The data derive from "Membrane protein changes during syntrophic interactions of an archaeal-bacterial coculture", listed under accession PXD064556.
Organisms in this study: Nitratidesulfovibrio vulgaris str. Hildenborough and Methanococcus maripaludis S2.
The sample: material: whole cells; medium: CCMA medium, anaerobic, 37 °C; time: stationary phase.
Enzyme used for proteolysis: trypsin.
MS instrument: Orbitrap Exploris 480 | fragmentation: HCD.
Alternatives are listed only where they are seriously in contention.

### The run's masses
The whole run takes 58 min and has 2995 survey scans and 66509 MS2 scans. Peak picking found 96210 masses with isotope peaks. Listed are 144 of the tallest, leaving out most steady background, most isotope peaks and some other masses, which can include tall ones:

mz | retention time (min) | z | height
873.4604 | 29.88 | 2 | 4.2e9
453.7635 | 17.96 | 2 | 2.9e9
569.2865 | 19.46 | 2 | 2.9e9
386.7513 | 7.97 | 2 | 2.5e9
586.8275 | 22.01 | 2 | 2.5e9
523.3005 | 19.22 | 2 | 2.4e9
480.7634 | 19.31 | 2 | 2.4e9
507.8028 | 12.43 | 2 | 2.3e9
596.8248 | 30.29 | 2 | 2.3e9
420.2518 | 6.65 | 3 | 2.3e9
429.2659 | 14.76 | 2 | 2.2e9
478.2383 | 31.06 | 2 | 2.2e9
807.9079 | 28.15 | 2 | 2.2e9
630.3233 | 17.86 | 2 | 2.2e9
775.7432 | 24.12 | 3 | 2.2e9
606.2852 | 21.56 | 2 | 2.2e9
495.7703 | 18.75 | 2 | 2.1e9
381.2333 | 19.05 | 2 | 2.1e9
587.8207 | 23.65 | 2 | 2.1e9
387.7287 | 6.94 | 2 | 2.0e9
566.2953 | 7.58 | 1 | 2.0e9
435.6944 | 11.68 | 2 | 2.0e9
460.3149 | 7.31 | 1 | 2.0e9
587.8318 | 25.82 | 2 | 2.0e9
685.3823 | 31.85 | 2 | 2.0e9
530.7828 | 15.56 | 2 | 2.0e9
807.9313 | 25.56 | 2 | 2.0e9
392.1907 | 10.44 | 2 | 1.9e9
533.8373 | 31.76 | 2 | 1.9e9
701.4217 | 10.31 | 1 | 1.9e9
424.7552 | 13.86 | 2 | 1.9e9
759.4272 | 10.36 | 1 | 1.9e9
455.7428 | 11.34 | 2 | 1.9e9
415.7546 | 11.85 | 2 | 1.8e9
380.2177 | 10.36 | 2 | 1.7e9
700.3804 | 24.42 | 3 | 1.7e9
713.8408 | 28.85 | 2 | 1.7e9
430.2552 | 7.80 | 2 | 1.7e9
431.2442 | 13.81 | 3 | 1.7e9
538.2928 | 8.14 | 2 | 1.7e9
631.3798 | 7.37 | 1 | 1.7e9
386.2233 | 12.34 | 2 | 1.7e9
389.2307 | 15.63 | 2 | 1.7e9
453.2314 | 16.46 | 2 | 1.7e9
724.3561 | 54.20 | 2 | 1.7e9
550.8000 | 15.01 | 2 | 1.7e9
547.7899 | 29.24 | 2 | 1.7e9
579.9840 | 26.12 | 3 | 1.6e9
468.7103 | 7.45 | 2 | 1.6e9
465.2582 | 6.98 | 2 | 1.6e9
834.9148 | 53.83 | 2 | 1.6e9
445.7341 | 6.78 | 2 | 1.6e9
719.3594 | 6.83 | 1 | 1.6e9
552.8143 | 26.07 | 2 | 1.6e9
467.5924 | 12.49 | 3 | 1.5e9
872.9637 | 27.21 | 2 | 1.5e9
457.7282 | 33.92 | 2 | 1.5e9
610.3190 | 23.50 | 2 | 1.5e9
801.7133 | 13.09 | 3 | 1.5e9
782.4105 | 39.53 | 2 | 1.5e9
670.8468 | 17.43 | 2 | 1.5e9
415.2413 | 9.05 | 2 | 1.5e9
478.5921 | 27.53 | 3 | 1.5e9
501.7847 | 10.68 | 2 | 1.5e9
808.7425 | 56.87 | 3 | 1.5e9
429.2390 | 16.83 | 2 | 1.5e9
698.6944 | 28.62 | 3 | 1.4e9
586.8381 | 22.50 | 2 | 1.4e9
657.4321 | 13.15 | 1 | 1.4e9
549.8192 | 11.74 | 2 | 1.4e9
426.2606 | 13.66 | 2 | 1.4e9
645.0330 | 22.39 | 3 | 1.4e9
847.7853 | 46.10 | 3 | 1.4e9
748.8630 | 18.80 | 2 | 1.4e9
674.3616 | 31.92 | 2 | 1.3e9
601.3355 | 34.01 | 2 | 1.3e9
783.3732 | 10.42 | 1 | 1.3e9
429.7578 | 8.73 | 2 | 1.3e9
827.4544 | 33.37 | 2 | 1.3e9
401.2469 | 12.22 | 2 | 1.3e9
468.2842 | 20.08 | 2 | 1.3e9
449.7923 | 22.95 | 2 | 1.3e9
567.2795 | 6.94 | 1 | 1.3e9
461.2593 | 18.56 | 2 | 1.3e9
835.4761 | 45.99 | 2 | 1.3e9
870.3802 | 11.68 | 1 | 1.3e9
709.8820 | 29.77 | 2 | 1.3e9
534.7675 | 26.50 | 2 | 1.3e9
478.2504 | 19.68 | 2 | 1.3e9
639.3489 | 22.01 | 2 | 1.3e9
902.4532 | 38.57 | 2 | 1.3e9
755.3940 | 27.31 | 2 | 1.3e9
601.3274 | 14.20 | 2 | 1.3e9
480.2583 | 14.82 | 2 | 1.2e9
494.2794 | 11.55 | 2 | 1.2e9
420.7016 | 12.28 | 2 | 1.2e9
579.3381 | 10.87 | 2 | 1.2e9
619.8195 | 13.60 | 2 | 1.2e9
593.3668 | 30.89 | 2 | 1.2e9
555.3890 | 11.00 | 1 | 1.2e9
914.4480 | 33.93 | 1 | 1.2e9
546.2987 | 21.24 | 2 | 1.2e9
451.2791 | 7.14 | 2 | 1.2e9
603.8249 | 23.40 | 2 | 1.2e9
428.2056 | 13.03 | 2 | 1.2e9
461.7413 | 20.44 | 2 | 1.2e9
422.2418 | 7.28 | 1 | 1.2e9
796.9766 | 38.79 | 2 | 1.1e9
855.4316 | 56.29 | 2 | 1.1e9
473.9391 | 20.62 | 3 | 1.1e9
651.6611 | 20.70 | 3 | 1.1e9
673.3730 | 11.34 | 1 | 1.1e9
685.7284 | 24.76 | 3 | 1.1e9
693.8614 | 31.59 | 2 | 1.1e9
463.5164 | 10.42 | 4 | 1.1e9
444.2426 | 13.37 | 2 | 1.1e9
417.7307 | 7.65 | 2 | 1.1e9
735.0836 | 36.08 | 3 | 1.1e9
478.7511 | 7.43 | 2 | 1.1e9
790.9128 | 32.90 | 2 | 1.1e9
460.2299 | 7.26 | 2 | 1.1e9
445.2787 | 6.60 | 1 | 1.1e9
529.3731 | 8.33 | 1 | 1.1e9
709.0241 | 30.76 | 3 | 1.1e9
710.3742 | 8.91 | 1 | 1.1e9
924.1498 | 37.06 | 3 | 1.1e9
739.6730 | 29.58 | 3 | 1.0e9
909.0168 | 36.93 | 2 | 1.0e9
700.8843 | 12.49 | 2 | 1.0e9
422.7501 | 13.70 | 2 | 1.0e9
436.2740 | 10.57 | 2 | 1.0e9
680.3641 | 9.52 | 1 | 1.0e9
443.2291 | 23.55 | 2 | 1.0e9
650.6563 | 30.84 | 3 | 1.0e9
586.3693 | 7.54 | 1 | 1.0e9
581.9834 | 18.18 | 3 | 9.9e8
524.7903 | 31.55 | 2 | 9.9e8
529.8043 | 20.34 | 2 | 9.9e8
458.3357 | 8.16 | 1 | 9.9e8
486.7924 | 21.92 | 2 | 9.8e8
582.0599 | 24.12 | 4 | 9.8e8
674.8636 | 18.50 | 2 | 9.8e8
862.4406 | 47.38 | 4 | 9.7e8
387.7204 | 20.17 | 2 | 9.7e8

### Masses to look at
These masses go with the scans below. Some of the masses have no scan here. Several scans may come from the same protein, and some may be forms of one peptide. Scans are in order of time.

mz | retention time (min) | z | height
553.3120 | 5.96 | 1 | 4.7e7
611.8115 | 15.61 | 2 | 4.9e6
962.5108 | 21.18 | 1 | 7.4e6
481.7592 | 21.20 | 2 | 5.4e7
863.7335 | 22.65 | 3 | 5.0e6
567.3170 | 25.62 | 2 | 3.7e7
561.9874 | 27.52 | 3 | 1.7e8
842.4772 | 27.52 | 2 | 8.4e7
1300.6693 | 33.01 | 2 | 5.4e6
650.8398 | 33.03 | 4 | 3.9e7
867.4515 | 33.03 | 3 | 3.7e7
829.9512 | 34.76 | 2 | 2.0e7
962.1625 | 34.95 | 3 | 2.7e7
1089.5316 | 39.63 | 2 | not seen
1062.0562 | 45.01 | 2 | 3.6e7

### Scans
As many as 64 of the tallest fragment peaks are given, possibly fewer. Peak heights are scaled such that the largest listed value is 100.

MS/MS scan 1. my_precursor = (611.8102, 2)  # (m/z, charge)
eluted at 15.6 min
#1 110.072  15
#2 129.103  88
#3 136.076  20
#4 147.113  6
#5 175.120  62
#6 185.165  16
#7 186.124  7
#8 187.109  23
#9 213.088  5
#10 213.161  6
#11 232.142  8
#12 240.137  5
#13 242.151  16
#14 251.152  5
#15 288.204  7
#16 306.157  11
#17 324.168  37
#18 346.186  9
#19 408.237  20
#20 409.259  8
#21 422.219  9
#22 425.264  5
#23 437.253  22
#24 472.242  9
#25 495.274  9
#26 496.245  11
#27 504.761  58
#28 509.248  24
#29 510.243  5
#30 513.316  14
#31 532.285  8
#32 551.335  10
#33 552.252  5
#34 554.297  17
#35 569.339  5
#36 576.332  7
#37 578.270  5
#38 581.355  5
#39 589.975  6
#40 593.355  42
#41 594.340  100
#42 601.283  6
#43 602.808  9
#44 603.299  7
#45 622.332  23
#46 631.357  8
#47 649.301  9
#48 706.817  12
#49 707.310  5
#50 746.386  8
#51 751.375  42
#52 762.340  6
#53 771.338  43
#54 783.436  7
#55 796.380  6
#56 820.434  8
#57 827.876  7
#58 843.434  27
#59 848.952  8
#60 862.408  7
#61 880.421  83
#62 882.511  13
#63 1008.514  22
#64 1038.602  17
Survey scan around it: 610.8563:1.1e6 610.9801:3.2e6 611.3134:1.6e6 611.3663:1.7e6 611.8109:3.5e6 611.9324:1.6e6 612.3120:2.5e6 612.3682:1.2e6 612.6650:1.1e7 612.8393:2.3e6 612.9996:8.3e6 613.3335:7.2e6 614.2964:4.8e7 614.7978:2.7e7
Fragment assignments:
136.076 → Imm-Y
175.120 → y1
187.109 → a2
346.186 → y3
472.242 → b4
496.245 → y8-NH3++
504.761 → y8++
509.248 → y4
554.297 → y9++
601.283 → b5
602.808 → prec-H2O++
603.299 → prec-NH3++
622.332 → y5
751.375 → y6
862.408 → y7-H2O
880.421 → y7
1008.514 → y8
Putative peptide: DVKEEIYGNR
Assignment confidence: high
Competing matches: none close
From: ThiH protein, putative (DVU_1765, Q72B71, Nitratidesulfovibrio vulgaris)

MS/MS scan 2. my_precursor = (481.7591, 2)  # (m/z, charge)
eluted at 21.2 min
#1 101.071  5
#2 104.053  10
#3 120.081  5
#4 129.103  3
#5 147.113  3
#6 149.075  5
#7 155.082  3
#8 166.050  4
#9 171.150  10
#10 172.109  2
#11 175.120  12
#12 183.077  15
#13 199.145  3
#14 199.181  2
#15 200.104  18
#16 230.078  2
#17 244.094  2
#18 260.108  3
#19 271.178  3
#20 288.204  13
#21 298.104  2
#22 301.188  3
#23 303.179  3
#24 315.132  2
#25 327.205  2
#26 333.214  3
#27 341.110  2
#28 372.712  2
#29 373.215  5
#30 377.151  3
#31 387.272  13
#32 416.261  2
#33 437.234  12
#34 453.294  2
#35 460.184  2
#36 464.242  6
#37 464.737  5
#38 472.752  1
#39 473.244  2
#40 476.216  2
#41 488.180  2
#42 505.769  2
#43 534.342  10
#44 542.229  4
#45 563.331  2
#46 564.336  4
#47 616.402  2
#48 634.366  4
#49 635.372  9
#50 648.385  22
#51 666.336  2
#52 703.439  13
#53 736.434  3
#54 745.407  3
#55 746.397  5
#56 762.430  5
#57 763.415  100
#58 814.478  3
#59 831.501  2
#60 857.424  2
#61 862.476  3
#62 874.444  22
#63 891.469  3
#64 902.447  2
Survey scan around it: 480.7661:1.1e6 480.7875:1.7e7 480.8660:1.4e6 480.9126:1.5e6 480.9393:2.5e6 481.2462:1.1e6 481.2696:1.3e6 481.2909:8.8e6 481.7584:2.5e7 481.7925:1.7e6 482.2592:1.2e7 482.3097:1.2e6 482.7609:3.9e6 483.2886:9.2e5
Fragment assignments:
101.071 → Imm-Q
120.081 → Imm-F
172.109 → a2
175.120 → y1
183.077 → b2-NH3
200.104 → b2
230.078 → int(DN)
244.094 → int(QD)
271.178 → y2-NH3
288.204 → y2
298.104 → b3-NH3
315.132 → b3
387.272 → y3
437.234 → y7-H2O++
472.752 → prec-H2O++
473.244 → prec-NH3++
476.216 → int(DNFV)
534.342 → y4
648.385 → y5
745.407 → y6-H2O
763.415 → y6
874.444 → y7-NH3
891.469 → y7
Putative peptide: AQDNFVLR
Assignment confidence: high
Competing matches: none close
From: Glycosyl transferase, group 2 family protein (DVU_2059, Q72AD8, Nitratidesulfovibrio vulgaris)
Looks chimeric with: MQSGLLSVK/2 at m/z 481.77, with y1 147.113, b2 260.108, y3 333.214, y6 616.402, y7 703.439, y8 831.501

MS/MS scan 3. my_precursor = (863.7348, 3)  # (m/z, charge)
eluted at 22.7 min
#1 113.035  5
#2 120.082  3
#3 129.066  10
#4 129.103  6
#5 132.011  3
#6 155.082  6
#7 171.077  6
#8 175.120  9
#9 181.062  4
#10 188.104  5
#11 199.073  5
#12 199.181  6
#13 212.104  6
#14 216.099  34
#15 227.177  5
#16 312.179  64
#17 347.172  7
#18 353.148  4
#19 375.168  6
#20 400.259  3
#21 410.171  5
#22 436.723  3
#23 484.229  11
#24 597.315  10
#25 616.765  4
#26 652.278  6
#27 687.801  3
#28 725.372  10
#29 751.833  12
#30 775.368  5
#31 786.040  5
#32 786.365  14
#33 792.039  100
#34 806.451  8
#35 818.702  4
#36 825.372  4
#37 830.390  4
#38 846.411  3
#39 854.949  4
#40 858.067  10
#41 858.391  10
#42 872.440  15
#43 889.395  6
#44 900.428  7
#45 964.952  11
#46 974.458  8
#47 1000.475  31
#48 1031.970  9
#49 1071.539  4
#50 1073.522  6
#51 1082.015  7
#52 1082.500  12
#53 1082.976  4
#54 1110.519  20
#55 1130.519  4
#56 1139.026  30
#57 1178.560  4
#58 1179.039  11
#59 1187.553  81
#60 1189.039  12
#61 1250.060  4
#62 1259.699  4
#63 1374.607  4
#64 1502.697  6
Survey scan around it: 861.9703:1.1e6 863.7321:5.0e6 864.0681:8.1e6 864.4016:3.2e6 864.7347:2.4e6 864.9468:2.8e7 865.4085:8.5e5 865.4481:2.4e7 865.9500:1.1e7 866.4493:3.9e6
Fragment assignments:
120.082 → Imm-F
155.082 → int(PG)
175.120 → y1
188.104 → a2
199.073 → b2-NH3
212.104 → int(NP)
216.099 → b2
312.179 → y2
347.172 → int(AQF)
353.148 → b4-NH3
375.168 → int(PGGY)
410.171 → b5-NH3
436.723 → y7++
484.229 → y4
597.315 → y5
725.372 → y6
792.039 → y21+++
858.067 → prec-NH3+++
872.440 → y7
900.428 → y15++
964.952 → y16++
1000.475 → y17++
1071.539 → y9
1082.015 → y18++
1110.519 → y19++
1139.026 → y20++
1179.039 → y21-NH3++
1187.553 → y21++
Putative peptide: TNPGGYAENEREEAAQFQLGDHR
Assignment confidence: high
Competing matches: none close
From: ThiH protein, putative (DVU_1765, Q72B71, Nitratidesulfovibrio vulgaris)

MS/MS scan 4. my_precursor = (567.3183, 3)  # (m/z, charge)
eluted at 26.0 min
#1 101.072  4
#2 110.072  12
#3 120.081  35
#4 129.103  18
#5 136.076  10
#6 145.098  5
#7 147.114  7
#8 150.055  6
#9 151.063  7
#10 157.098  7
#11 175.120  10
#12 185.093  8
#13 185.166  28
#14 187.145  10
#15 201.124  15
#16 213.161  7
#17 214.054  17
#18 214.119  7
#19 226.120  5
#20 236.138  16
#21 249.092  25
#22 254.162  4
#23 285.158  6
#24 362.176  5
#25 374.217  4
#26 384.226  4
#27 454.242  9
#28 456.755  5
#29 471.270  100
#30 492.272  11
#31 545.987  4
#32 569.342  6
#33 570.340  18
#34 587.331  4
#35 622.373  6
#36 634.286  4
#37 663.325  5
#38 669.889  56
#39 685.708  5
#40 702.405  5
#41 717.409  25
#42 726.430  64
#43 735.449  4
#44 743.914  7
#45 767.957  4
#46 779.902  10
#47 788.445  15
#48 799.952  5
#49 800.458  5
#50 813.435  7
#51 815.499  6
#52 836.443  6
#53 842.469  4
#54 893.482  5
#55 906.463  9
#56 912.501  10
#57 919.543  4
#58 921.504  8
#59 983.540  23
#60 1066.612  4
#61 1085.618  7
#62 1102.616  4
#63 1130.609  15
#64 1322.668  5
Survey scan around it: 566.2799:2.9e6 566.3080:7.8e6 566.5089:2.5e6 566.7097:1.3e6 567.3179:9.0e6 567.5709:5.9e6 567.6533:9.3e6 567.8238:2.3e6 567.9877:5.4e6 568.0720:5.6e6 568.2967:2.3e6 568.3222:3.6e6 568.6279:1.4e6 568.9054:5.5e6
Fragment assignments:
101.072 → Imm-Q
120.081 → Imm-F
175.120 → y1
185.093 → b2-CH4SO
201.124 → int(TV)
226.120 → int(PQ)
236.138 → y4++
249.092 → b2
254.162 → int(PR)
362.176 → b3
374.217 → y3
454.242 → y4-NH3
456.755 → b8++
471.270 → y4
492.272 → b9++
545.987 → prec-CH4SO+++
570.340 → y5
622.373 → int(PRPTVA)
669.889 → y12++
717.409 → y6
726.430 → y13++
788.445 → y7
799.952 → y14++
800.458 → y14++ 13C
813.435 → b7
912.501 → b8
919.543 → b9-CH4SO
983.540 → b9
1066.612 → b10-CH4SO
1085.618 → y10
1102.616 → a10
1130.609 → b10
Putative peptide: TM[+15.9949]LPRPTVAFVPQAR
Assignment confidence: high
Competing matches: none close
From: Glycosyl transferase, group 2 family protein (DVU_2059, Q72AD8, Nitratidesulfovibrio vulgaris)

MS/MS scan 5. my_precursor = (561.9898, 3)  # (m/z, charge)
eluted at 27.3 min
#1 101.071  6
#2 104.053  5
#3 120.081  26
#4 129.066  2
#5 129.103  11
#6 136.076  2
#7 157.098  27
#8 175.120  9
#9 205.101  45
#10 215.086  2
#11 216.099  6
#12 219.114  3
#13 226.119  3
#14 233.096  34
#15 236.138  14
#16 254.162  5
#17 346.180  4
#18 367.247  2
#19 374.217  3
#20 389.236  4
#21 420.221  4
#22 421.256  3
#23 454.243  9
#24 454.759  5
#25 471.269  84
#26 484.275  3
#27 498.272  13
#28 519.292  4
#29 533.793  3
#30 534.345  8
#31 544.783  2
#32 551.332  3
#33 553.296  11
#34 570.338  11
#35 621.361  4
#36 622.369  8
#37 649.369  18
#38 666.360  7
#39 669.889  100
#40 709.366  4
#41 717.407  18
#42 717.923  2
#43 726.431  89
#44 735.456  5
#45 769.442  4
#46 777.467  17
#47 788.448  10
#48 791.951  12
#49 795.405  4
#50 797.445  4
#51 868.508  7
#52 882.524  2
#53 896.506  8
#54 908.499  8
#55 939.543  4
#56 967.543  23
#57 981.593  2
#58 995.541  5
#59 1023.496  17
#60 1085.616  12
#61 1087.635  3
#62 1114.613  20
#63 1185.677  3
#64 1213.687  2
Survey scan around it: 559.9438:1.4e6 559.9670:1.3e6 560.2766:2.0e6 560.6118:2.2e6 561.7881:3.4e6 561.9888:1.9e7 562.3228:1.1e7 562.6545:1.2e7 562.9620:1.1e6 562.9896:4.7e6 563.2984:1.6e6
Compared with scan 4, this peptide measures about 15.99 Da lighter. The peaks in common include that scan's y4, y4++, y5, y6, y7, y10, y12++ and y13++. Shifted by that mass, divided by the ion's charge: scan 4's b8 to 896.506, b9 to 967.543, b9++ to 484.275, b10 to 1114.613, y14++ to 791.951.
Fragment assignments:
101.071 → Imm-Q
104.053 → Imm-M
120.081 → Imm-F
175.120 → y1
205.101 → a2
215.086 → b2-H2O
219.114 → int(AF)
226.119 → int(PQ)
233.096 → b2
236.138 → y4++
254.162 → int(PR)
346.180 → b3
367.247 → int(LPR)
374.217 → y3
454.243 → y4-NH3
471.269 → y4
484.275 → b9++
551.332 → int(PRPTV)
570.338 → y5
621.361 → y11++
622.369 → int(PRPTVA)
669.889 → y12++
717.407 → y6
717.923 → y13-NH3++
726.431 → y13++
788.448 → y7
791.951 → y14++
868.508 → a8
896.506 → b8
939.543 → a9
967.543 → b9
1085.616 → y10
1114.613 → b10
1213.687 → b11
Putative peptide: TMLPRPTVAFVPQAR
Assignment confidence: high
Competing matches: none close
From: Glycosyl transferase, group 2 family protein (DVU_2059, Q72AD8, Nitratidesulfovibrio vulgaris)

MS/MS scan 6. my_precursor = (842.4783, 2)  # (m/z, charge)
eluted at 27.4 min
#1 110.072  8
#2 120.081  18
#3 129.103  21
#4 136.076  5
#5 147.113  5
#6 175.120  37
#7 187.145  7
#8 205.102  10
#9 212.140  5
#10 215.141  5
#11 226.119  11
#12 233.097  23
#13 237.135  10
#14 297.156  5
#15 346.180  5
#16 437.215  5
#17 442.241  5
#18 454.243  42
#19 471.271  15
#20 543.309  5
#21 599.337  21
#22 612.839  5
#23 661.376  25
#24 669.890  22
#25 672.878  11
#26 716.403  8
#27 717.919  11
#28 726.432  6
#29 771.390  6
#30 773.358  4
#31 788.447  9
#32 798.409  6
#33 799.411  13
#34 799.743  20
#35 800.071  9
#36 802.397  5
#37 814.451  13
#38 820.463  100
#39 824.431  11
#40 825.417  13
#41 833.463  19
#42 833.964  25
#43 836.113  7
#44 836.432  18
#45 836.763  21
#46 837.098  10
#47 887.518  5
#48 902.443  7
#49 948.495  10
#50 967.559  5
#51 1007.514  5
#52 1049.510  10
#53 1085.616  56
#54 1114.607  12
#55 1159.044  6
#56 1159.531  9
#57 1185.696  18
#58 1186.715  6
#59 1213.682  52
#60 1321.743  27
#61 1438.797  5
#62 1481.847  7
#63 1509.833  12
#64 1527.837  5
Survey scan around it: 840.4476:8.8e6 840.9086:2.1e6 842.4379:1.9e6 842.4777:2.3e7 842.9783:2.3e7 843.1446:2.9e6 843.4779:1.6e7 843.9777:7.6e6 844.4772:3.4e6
Same neutral mass as scan 5, at another charge and at about the same time. Shared peaks include scan 5's b10, b11, y1, y4, y7, y10, y12++ and y13++.
Fragment assignments:
120.081 → Imm-F
175.120 → y1
205.102 → a2
226.119 → int(PQ)
233.097 → b2
297.156 → int(PQA)
346.180 → b3
454.243 → y4-NH3
471.271 → y4
543.309 → y10++
599.337 → b5
661.376 → y12-NH3++
669.890 → y12++
717.919 → y13-NH3++
726.432 → y13++
788.447 → y7
833.964 → prec-NH3++
887.518 → y8
1085.616 → y10
1114.607 → b10
1185.696 → a11
1213.682 → b11
1321.743 → y12-NH3
1438.797 → b13
1481.847 → a14
1509.833 → b14
Putative peptide: TMLPRPTVAFVPQAR
Assignment confidence: high
Competing matches: none close
From: Glycosyl transferase, group 2 family protein (DVU_2059, Q72AD8, Nitratidesulfovibrio vulgaris)

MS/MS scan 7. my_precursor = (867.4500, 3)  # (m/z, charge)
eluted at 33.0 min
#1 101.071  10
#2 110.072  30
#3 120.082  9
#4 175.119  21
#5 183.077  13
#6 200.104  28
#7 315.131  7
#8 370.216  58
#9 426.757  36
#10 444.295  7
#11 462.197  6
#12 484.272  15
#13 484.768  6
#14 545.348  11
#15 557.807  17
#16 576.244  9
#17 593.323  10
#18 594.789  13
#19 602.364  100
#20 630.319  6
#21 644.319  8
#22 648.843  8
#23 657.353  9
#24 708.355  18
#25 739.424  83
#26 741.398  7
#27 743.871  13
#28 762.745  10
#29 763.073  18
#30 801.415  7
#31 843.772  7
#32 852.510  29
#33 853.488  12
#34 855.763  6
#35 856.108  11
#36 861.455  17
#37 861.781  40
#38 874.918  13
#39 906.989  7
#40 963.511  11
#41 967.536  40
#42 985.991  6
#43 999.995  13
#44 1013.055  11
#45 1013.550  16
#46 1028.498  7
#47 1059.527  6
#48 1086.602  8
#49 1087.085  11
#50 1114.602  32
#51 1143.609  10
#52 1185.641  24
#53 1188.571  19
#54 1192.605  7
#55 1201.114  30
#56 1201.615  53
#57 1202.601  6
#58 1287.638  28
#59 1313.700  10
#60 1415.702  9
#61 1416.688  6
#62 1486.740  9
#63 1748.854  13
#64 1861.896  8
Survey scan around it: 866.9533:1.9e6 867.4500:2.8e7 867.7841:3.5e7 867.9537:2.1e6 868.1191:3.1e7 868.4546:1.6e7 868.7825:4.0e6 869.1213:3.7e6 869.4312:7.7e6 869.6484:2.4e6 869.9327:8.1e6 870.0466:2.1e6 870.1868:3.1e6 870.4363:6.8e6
Relative to scan 2, this peptide measures about 1637.82 Da heavier. The peaks in common include that scan's b2, b3 and y1.
Fragment assignments:
101.071 → Imm-Q
110.072 → Imm-H
120.082 → Imm-F
175.119 → y1
183.077 → b2-NH3
200.104 → b2
315.131 → b3
370.216 → y7++
426.757 → y8++
444.295 → y4
462.197 → int(QAFD)
484.272 → y9++
545.348 → y5
557.807 → y10++
576.244 → b5
593.323 → y11++
594.789 → b10++
602.364 → y6
644.319 → b11++
648.843 → y12-NH3++
657.353 → y12++
708.355 → b12++
739.424 → y7
743.871 → b13++
762.745 → y20+++
763.073 → y20+++ 13C
843.772 → y22+++
852.510 → y8
861.781 → prec-NH3+++
874.918 → b15++
963.511 → y17++
967.536 → y9
999.995 → b17++
1013.055 → y18++
1013.550 → y18++ 13C
1028.498 → b18++
1059.527 → b9
1114.602 → y10
1143.609 → y20++
1185.641 → y11
1188.571 → b10
1192.605 → y21-NH3++
1201.114 → y21++
1201.615 → y21++ 13C
1287.638 → b11
1313.700 → y12
1415.702 → b12
1486.740 → b13
Putative peptide: AQDNFVLRDEVQAFDLHGTAVVR
Assignment confidence: high
Competing matches: none close
From: Glycosyl transferase, group 2 family protein (DVU_2059, Q72AD8, Nitratidesulfovibrio vulgaris)

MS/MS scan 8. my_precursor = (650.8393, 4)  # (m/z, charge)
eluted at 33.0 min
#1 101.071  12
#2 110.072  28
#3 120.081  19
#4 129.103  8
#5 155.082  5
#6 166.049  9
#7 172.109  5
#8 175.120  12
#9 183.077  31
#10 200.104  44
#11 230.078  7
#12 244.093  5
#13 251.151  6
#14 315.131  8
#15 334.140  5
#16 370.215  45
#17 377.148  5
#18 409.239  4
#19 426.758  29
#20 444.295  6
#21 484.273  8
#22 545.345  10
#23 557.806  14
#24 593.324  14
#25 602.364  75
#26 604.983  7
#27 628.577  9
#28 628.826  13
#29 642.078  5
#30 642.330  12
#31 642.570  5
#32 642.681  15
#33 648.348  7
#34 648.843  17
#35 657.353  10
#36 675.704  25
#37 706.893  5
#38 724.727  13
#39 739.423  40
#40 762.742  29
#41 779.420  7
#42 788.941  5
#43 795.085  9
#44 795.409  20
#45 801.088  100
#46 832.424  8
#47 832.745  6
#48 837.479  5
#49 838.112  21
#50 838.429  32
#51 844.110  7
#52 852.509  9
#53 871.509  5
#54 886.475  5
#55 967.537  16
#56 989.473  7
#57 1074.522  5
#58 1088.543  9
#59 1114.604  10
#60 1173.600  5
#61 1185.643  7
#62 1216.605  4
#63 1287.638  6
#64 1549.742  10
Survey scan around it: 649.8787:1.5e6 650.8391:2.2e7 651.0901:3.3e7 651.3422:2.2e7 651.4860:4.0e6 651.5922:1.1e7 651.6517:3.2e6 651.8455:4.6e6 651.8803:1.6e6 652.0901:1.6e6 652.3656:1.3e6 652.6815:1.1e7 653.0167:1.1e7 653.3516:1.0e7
Same neutral mass as scan 7, in a different charge state and at about the same time. The peaks in common include scan 7's y9, y9++, y10, y10++, y11, y11++, y12++ and y20+++.
Fragment assignments:
101.071 → Imm-Q
110.072 → Imm-H
120.081 → Imm-F
172.109 → a2
175.120 → y1
183.077 → b2-NH3
200.104 → b2
230.078 → int(DN)
244.093 → int(QD)
251.151 → int(LH)
315.131 → b3
334.140 → int(AFD)
370.215 → y7++
377.148 → int(DNF)
426.758 → y8++
444.295 → y4
484.273 → y9++
545.345 → y5
557.806 → y10++
593.324 → y11++
602.364 → y6
604.983 → y16+++
642.681 → y17+++
648.348 → y12-H2O++
648.843 → y12-NH3++
657.353 → y12++
675.704 → y18+++
706.893 → y13++
724.727 → y19+++
739.423 → y7
762.742 → y20+++
801.088 → y21+++
852.509 → y8
967.537 → y9
1114.604 → y10
1185.643 → y11
1287.638 → b11
Putative peptide: AQDNFVLRDEVQAFDLHGTAVVR
Assignment confidence: high
Competing matches: none close
From: Glycosyl transferase, group 2 family protein (DVU_2059, Q72AD8, Nitratidesulfovibrio vulgaris)

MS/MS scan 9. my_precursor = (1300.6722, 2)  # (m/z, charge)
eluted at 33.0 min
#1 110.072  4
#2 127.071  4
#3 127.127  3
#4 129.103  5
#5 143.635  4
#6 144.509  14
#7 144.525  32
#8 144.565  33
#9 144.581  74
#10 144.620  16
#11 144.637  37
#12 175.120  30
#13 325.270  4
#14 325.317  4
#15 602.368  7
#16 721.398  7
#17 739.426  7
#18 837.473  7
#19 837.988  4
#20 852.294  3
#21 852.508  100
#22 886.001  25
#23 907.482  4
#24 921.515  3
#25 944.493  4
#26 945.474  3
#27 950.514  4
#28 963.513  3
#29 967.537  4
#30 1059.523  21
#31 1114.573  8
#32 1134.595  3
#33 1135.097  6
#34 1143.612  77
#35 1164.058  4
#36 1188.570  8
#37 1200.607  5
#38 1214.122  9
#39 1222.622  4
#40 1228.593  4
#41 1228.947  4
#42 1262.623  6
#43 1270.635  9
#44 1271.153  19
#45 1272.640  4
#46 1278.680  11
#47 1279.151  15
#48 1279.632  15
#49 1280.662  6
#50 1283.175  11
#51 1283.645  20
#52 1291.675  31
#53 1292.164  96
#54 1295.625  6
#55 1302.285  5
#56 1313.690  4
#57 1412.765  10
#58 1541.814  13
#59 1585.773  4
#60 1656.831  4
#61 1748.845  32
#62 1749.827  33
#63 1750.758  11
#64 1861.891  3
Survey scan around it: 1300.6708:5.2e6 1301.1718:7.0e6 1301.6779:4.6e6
The same neutral mass as scan 7, at another charge and at about the same time. The peaks in common include scan 7's y1, y6, y7, y8, y9, y12, y17++ and y20++.
Fragment assignments:
110.072 → Imm-H
175.120 → y1
602.368 → y6
721.398 → y7-H2O
739.426 → y7
852.508 → y8
944.493 → b8
950.514 → y9-NH3
963.513 → y17++
967.537 → y9
1059.523 → b9
1134.595 → y20-H2O++
1135.097 → y20-NH3++
1143.612 → y20++
1164.058 → b21++
1188.570 → b10
1291.675 → prec-H2O++
1292.164 → prec-NH3++
1313.690 → y12
1412.765 → y13
1541.814 → y14
1656.831 → y15
1748.845 → b15
1861.891 → b16
Putative peptide: AQDNFVLRDEVQAFDLHGTAVVR
Assignment confidence: high
Competing matches: none close
From: Glycosyl transferase, group 2 family protein (DVU_2059, Q72AD8, Nitratidesulfovibrio vulgaris)

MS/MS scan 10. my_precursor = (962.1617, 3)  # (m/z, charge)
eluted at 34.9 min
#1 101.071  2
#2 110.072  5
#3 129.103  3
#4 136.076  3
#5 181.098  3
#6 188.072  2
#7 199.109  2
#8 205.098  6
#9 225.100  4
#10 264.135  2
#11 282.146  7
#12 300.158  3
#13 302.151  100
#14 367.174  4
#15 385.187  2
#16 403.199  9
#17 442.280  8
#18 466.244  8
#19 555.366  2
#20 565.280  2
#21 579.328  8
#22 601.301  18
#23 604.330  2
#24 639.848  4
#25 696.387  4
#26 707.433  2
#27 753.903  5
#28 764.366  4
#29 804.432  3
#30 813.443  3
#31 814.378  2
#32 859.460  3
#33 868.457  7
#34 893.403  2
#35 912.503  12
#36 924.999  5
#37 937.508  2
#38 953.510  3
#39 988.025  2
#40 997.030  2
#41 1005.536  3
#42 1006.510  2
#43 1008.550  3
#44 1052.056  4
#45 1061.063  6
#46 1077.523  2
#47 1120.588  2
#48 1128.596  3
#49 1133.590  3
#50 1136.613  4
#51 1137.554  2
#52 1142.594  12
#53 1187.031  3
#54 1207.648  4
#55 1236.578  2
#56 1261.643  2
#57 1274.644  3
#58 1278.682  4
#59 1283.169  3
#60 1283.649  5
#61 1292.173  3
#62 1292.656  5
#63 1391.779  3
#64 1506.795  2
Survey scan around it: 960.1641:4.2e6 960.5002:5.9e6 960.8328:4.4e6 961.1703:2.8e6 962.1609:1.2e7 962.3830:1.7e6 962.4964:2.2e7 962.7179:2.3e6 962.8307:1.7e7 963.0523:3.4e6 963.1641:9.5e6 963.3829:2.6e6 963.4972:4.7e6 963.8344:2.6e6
Fragment assignments:
101.071 → Imm-Q
110.072 → Imm-H
136.076 → Imm-Y
181.098 → int(PT-H2O)
199.109 → int(PT)
205.098 → y1
225.100 → b2
300.158 → int(ALD)
302.151 → y2
367.174 → b4
385.187 → y3-H2O
403.199 → y3
466.244 → b5
579.328 → b6
601.301 → y5
604.330 → b12++
639.848 → b13++
696.387 → b14++
753.903 → b15++
764.366 → y6
804.432 → b16++
859.460 → b17-H2O++
868.457 → b17++
924.999 → b18++
937.508 → b9
953.510 → b19++
988.025 → b20-H2O++
997.030 → b20++
1008.550 → b10
1052.056 → b21-H2O++
1061.063 → b21++
1133.590 → b22-H2O++
1136.613 → b11
1142.594 → b22++
1207.648 → b12
1278.682 → b13
1283.169 → b25-H2O++
1283.649 → b25-NH3++
1292.173 → b25++
1391.779 → b14
1506.795 → b15
Putative peptide: HSAAVLKETAQAALDTQLGSQYPTTPW
Assignment confidence: high
Competing matches: none close
From: Glycosyl transferase, group 2 family protein (DVU_2059, Q72AD8, Nitratidesulfovibrio vulgaris)

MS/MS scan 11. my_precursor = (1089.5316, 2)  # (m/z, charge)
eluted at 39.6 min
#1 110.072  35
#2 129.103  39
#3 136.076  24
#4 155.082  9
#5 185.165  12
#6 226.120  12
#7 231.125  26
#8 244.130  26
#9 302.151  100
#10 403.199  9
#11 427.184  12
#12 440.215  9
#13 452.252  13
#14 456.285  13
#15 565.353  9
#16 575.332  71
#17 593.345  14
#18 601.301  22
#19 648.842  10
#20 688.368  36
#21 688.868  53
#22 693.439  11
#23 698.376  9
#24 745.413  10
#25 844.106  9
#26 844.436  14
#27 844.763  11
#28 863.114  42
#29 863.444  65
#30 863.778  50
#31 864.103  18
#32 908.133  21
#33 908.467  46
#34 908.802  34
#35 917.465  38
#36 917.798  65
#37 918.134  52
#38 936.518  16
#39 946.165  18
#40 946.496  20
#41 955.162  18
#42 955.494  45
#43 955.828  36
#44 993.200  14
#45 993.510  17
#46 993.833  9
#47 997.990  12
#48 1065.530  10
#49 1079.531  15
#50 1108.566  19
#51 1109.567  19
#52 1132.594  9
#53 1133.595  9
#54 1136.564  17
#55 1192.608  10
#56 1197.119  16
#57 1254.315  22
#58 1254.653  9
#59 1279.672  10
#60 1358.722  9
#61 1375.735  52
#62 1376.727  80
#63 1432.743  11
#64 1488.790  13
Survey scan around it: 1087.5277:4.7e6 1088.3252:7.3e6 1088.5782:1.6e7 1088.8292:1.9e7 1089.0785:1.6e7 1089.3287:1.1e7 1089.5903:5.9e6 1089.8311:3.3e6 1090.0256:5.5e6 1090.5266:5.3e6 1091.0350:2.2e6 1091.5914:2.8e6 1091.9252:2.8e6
Compared with scan 10, the neutral mass is about 706.41 Da lighter. Shared peaks include that scan's y2, y3 and y5.
Fragment assignments:
136.076 → Imm-Y
302.151 → y2
403.199 → y3
601.301 → y5
Putative peptide: ETAQAALDTQLGSQYPTTPW
Assignment confidence: low
Competing matches: none close
From: Glycosyl transferase, group 2 family protein (DVU_2059, Q72AD8, Nitratidesulfovibrio vulgaris), if the peptide is right
Looks chimeric with: IVDKHPDVDIYVAAVDERLNEHGYILPGLGDAGDKIFGTK/4 at m/z 1088.32, with y4 452.252, b4 456.285, b5 593.345, y9 936.518, y11 1108.566, b10 1132.594

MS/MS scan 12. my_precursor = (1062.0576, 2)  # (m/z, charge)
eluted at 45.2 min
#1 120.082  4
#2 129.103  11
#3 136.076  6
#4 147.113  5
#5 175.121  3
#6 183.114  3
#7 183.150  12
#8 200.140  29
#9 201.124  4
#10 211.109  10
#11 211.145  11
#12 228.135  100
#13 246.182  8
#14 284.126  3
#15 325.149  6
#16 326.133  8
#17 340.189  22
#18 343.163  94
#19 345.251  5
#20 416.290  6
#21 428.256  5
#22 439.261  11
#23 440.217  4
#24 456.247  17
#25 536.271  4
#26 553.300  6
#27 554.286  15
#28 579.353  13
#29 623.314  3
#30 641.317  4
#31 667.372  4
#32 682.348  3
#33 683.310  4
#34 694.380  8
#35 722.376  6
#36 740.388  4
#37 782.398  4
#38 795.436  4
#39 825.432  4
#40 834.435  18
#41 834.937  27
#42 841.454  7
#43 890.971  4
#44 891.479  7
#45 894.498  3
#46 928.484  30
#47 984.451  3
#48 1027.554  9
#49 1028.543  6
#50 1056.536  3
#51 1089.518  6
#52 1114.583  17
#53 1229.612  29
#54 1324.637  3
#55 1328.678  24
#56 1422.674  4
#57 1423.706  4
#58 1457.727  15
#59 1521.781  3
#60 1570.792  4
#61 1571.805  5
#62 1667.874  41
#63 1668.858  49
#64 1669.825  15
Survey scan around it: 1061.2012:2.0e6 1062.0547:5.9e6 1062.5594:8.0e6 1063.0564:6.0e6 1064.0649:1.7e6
Fragment assignments:
120.082 → Imm-F
129.103 → y1-H2O
136.076 → Imm-Y
147.113 → y1
183.150 → int(LP-CO)
200.140 → a2
211.109 → b2-NH3
211.145 → int(LP)
228.135 → b2
246.182 → y2
325.149 → b3-H2O
326.133 → b3-NH3
340.189 → int(PLE)
343.163 → b3
345.251 → y3
416.290 → y4
428.256 → a4
439.261 → int(LDLP)
456.247 → b4
536.271 → b5-NH3
553.300 → b5
554.286 → int(PLEVD)
579.353 → y5
641.317 → int(PLEVDS)
694.380 → y6
795.436 → b7
825.432 → y15-H2O++
834.435 → y15++
834.937 → y15++ 13C
841.454 → y7
890.971 → y16++
891.479 → y16++ 13C
894.498 → b8
928.484 → y8
1027.554 → y9
1114.583 → y10
1229.612 → y11
1328.678 → y12
1457.727 → y13
1570.792 → y14
1571.805 → y14 13C
1667.874 → y15
Putative peptide: NLDLPLEVDSVSFDYAVVK
Assignment confidence: high
Competing matches: none close
From: Glycosyl transferase, group 2 family protein (DVU_2059, Q72AD8, Nitratidesulfovibrio vulgaris)

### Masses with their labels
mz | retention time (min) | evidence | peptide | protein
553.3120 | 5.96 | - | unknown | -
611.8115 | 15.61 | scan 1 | DVKEEIYGNR | ThiH protein, putative (Q72B71)
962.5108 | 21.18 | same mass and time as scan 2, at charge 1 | AQDNFVLR | Glycosyl transferase, group 2 family protein (Q72AD8)
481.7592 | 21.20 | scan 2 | AQDNFVLR | Glycosyl transferase, group 2 family protein (Q72AD8)
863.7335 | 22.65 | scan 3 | TNPGGYAENEREEAAQFQLGDHR | ThiH protein, putative (Q72B71)
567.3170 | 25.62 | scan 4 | TM[+15.9949]LPRPTVAFVPQAR | Glycosyl transferase, group 2 family protein (Q72AD8)
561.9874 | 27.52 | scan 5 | TMLPRPTVAFVPQAR | Glycosyl transferase, group 2 family protein (Q72AD8)
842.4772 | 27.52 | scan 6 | TMLPRPTVAFVPQAR | Glycosyl transferase, group 2 family protein (Q72AD8)
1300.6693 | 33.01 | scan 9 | AQDNFVLRDEVQAFDLHGTAVVR | Glycosyl transferase, group 2 family protein (Q72AD8)
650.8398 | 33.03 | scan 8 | AQDNFVLRDEVQAFDLHGTAVVR | Glycosyl transferase, group 2 family protein (Q72AD8)
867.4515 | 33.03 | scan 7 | AQDNFVLRDEVQAFDLHGTAVVR | Glycosyl transferase, group 2 family protein (Q72AD8)
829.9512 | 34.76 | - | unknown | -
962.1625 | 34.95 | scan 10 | HSAAVLKETAQAALDTQLGSQYPTTPW | Glycosyl transferase, group 2 family protein (Q72AD8)
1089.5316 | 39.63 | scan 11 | ETAQAALDTQLGSQYPTTPW (uncertain) | Glycosyl transferase, group 2 family protein (Q72AD8), if the peptide is right
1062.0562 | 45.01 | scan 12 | NLDLPLEVDSVSFDYAVVK | Glycosyl transferase, group 2 family protein (Q72AD8)

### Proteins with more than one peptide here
- Scans 1 and 3: 2 peptides of ThiH protein, putative (DVU_1765, Q72B71, Nitratidesulfovibrio vulgaris). These scans cover residues 68-77 and 338-360 of its 464 residues.
- Scans 2, 4, 5, 6, 7, 8, 9, 10 and 12: 5 peptides of Glycosyl transferase, group 2 family protein (DVU_2059, Q72AD8, Nitratidesulfovibrio vulgaris). These scans cover residues 167-185, 215-229, 232-254 and 304-330 of its 330 residues. Scan 11 may belong here too.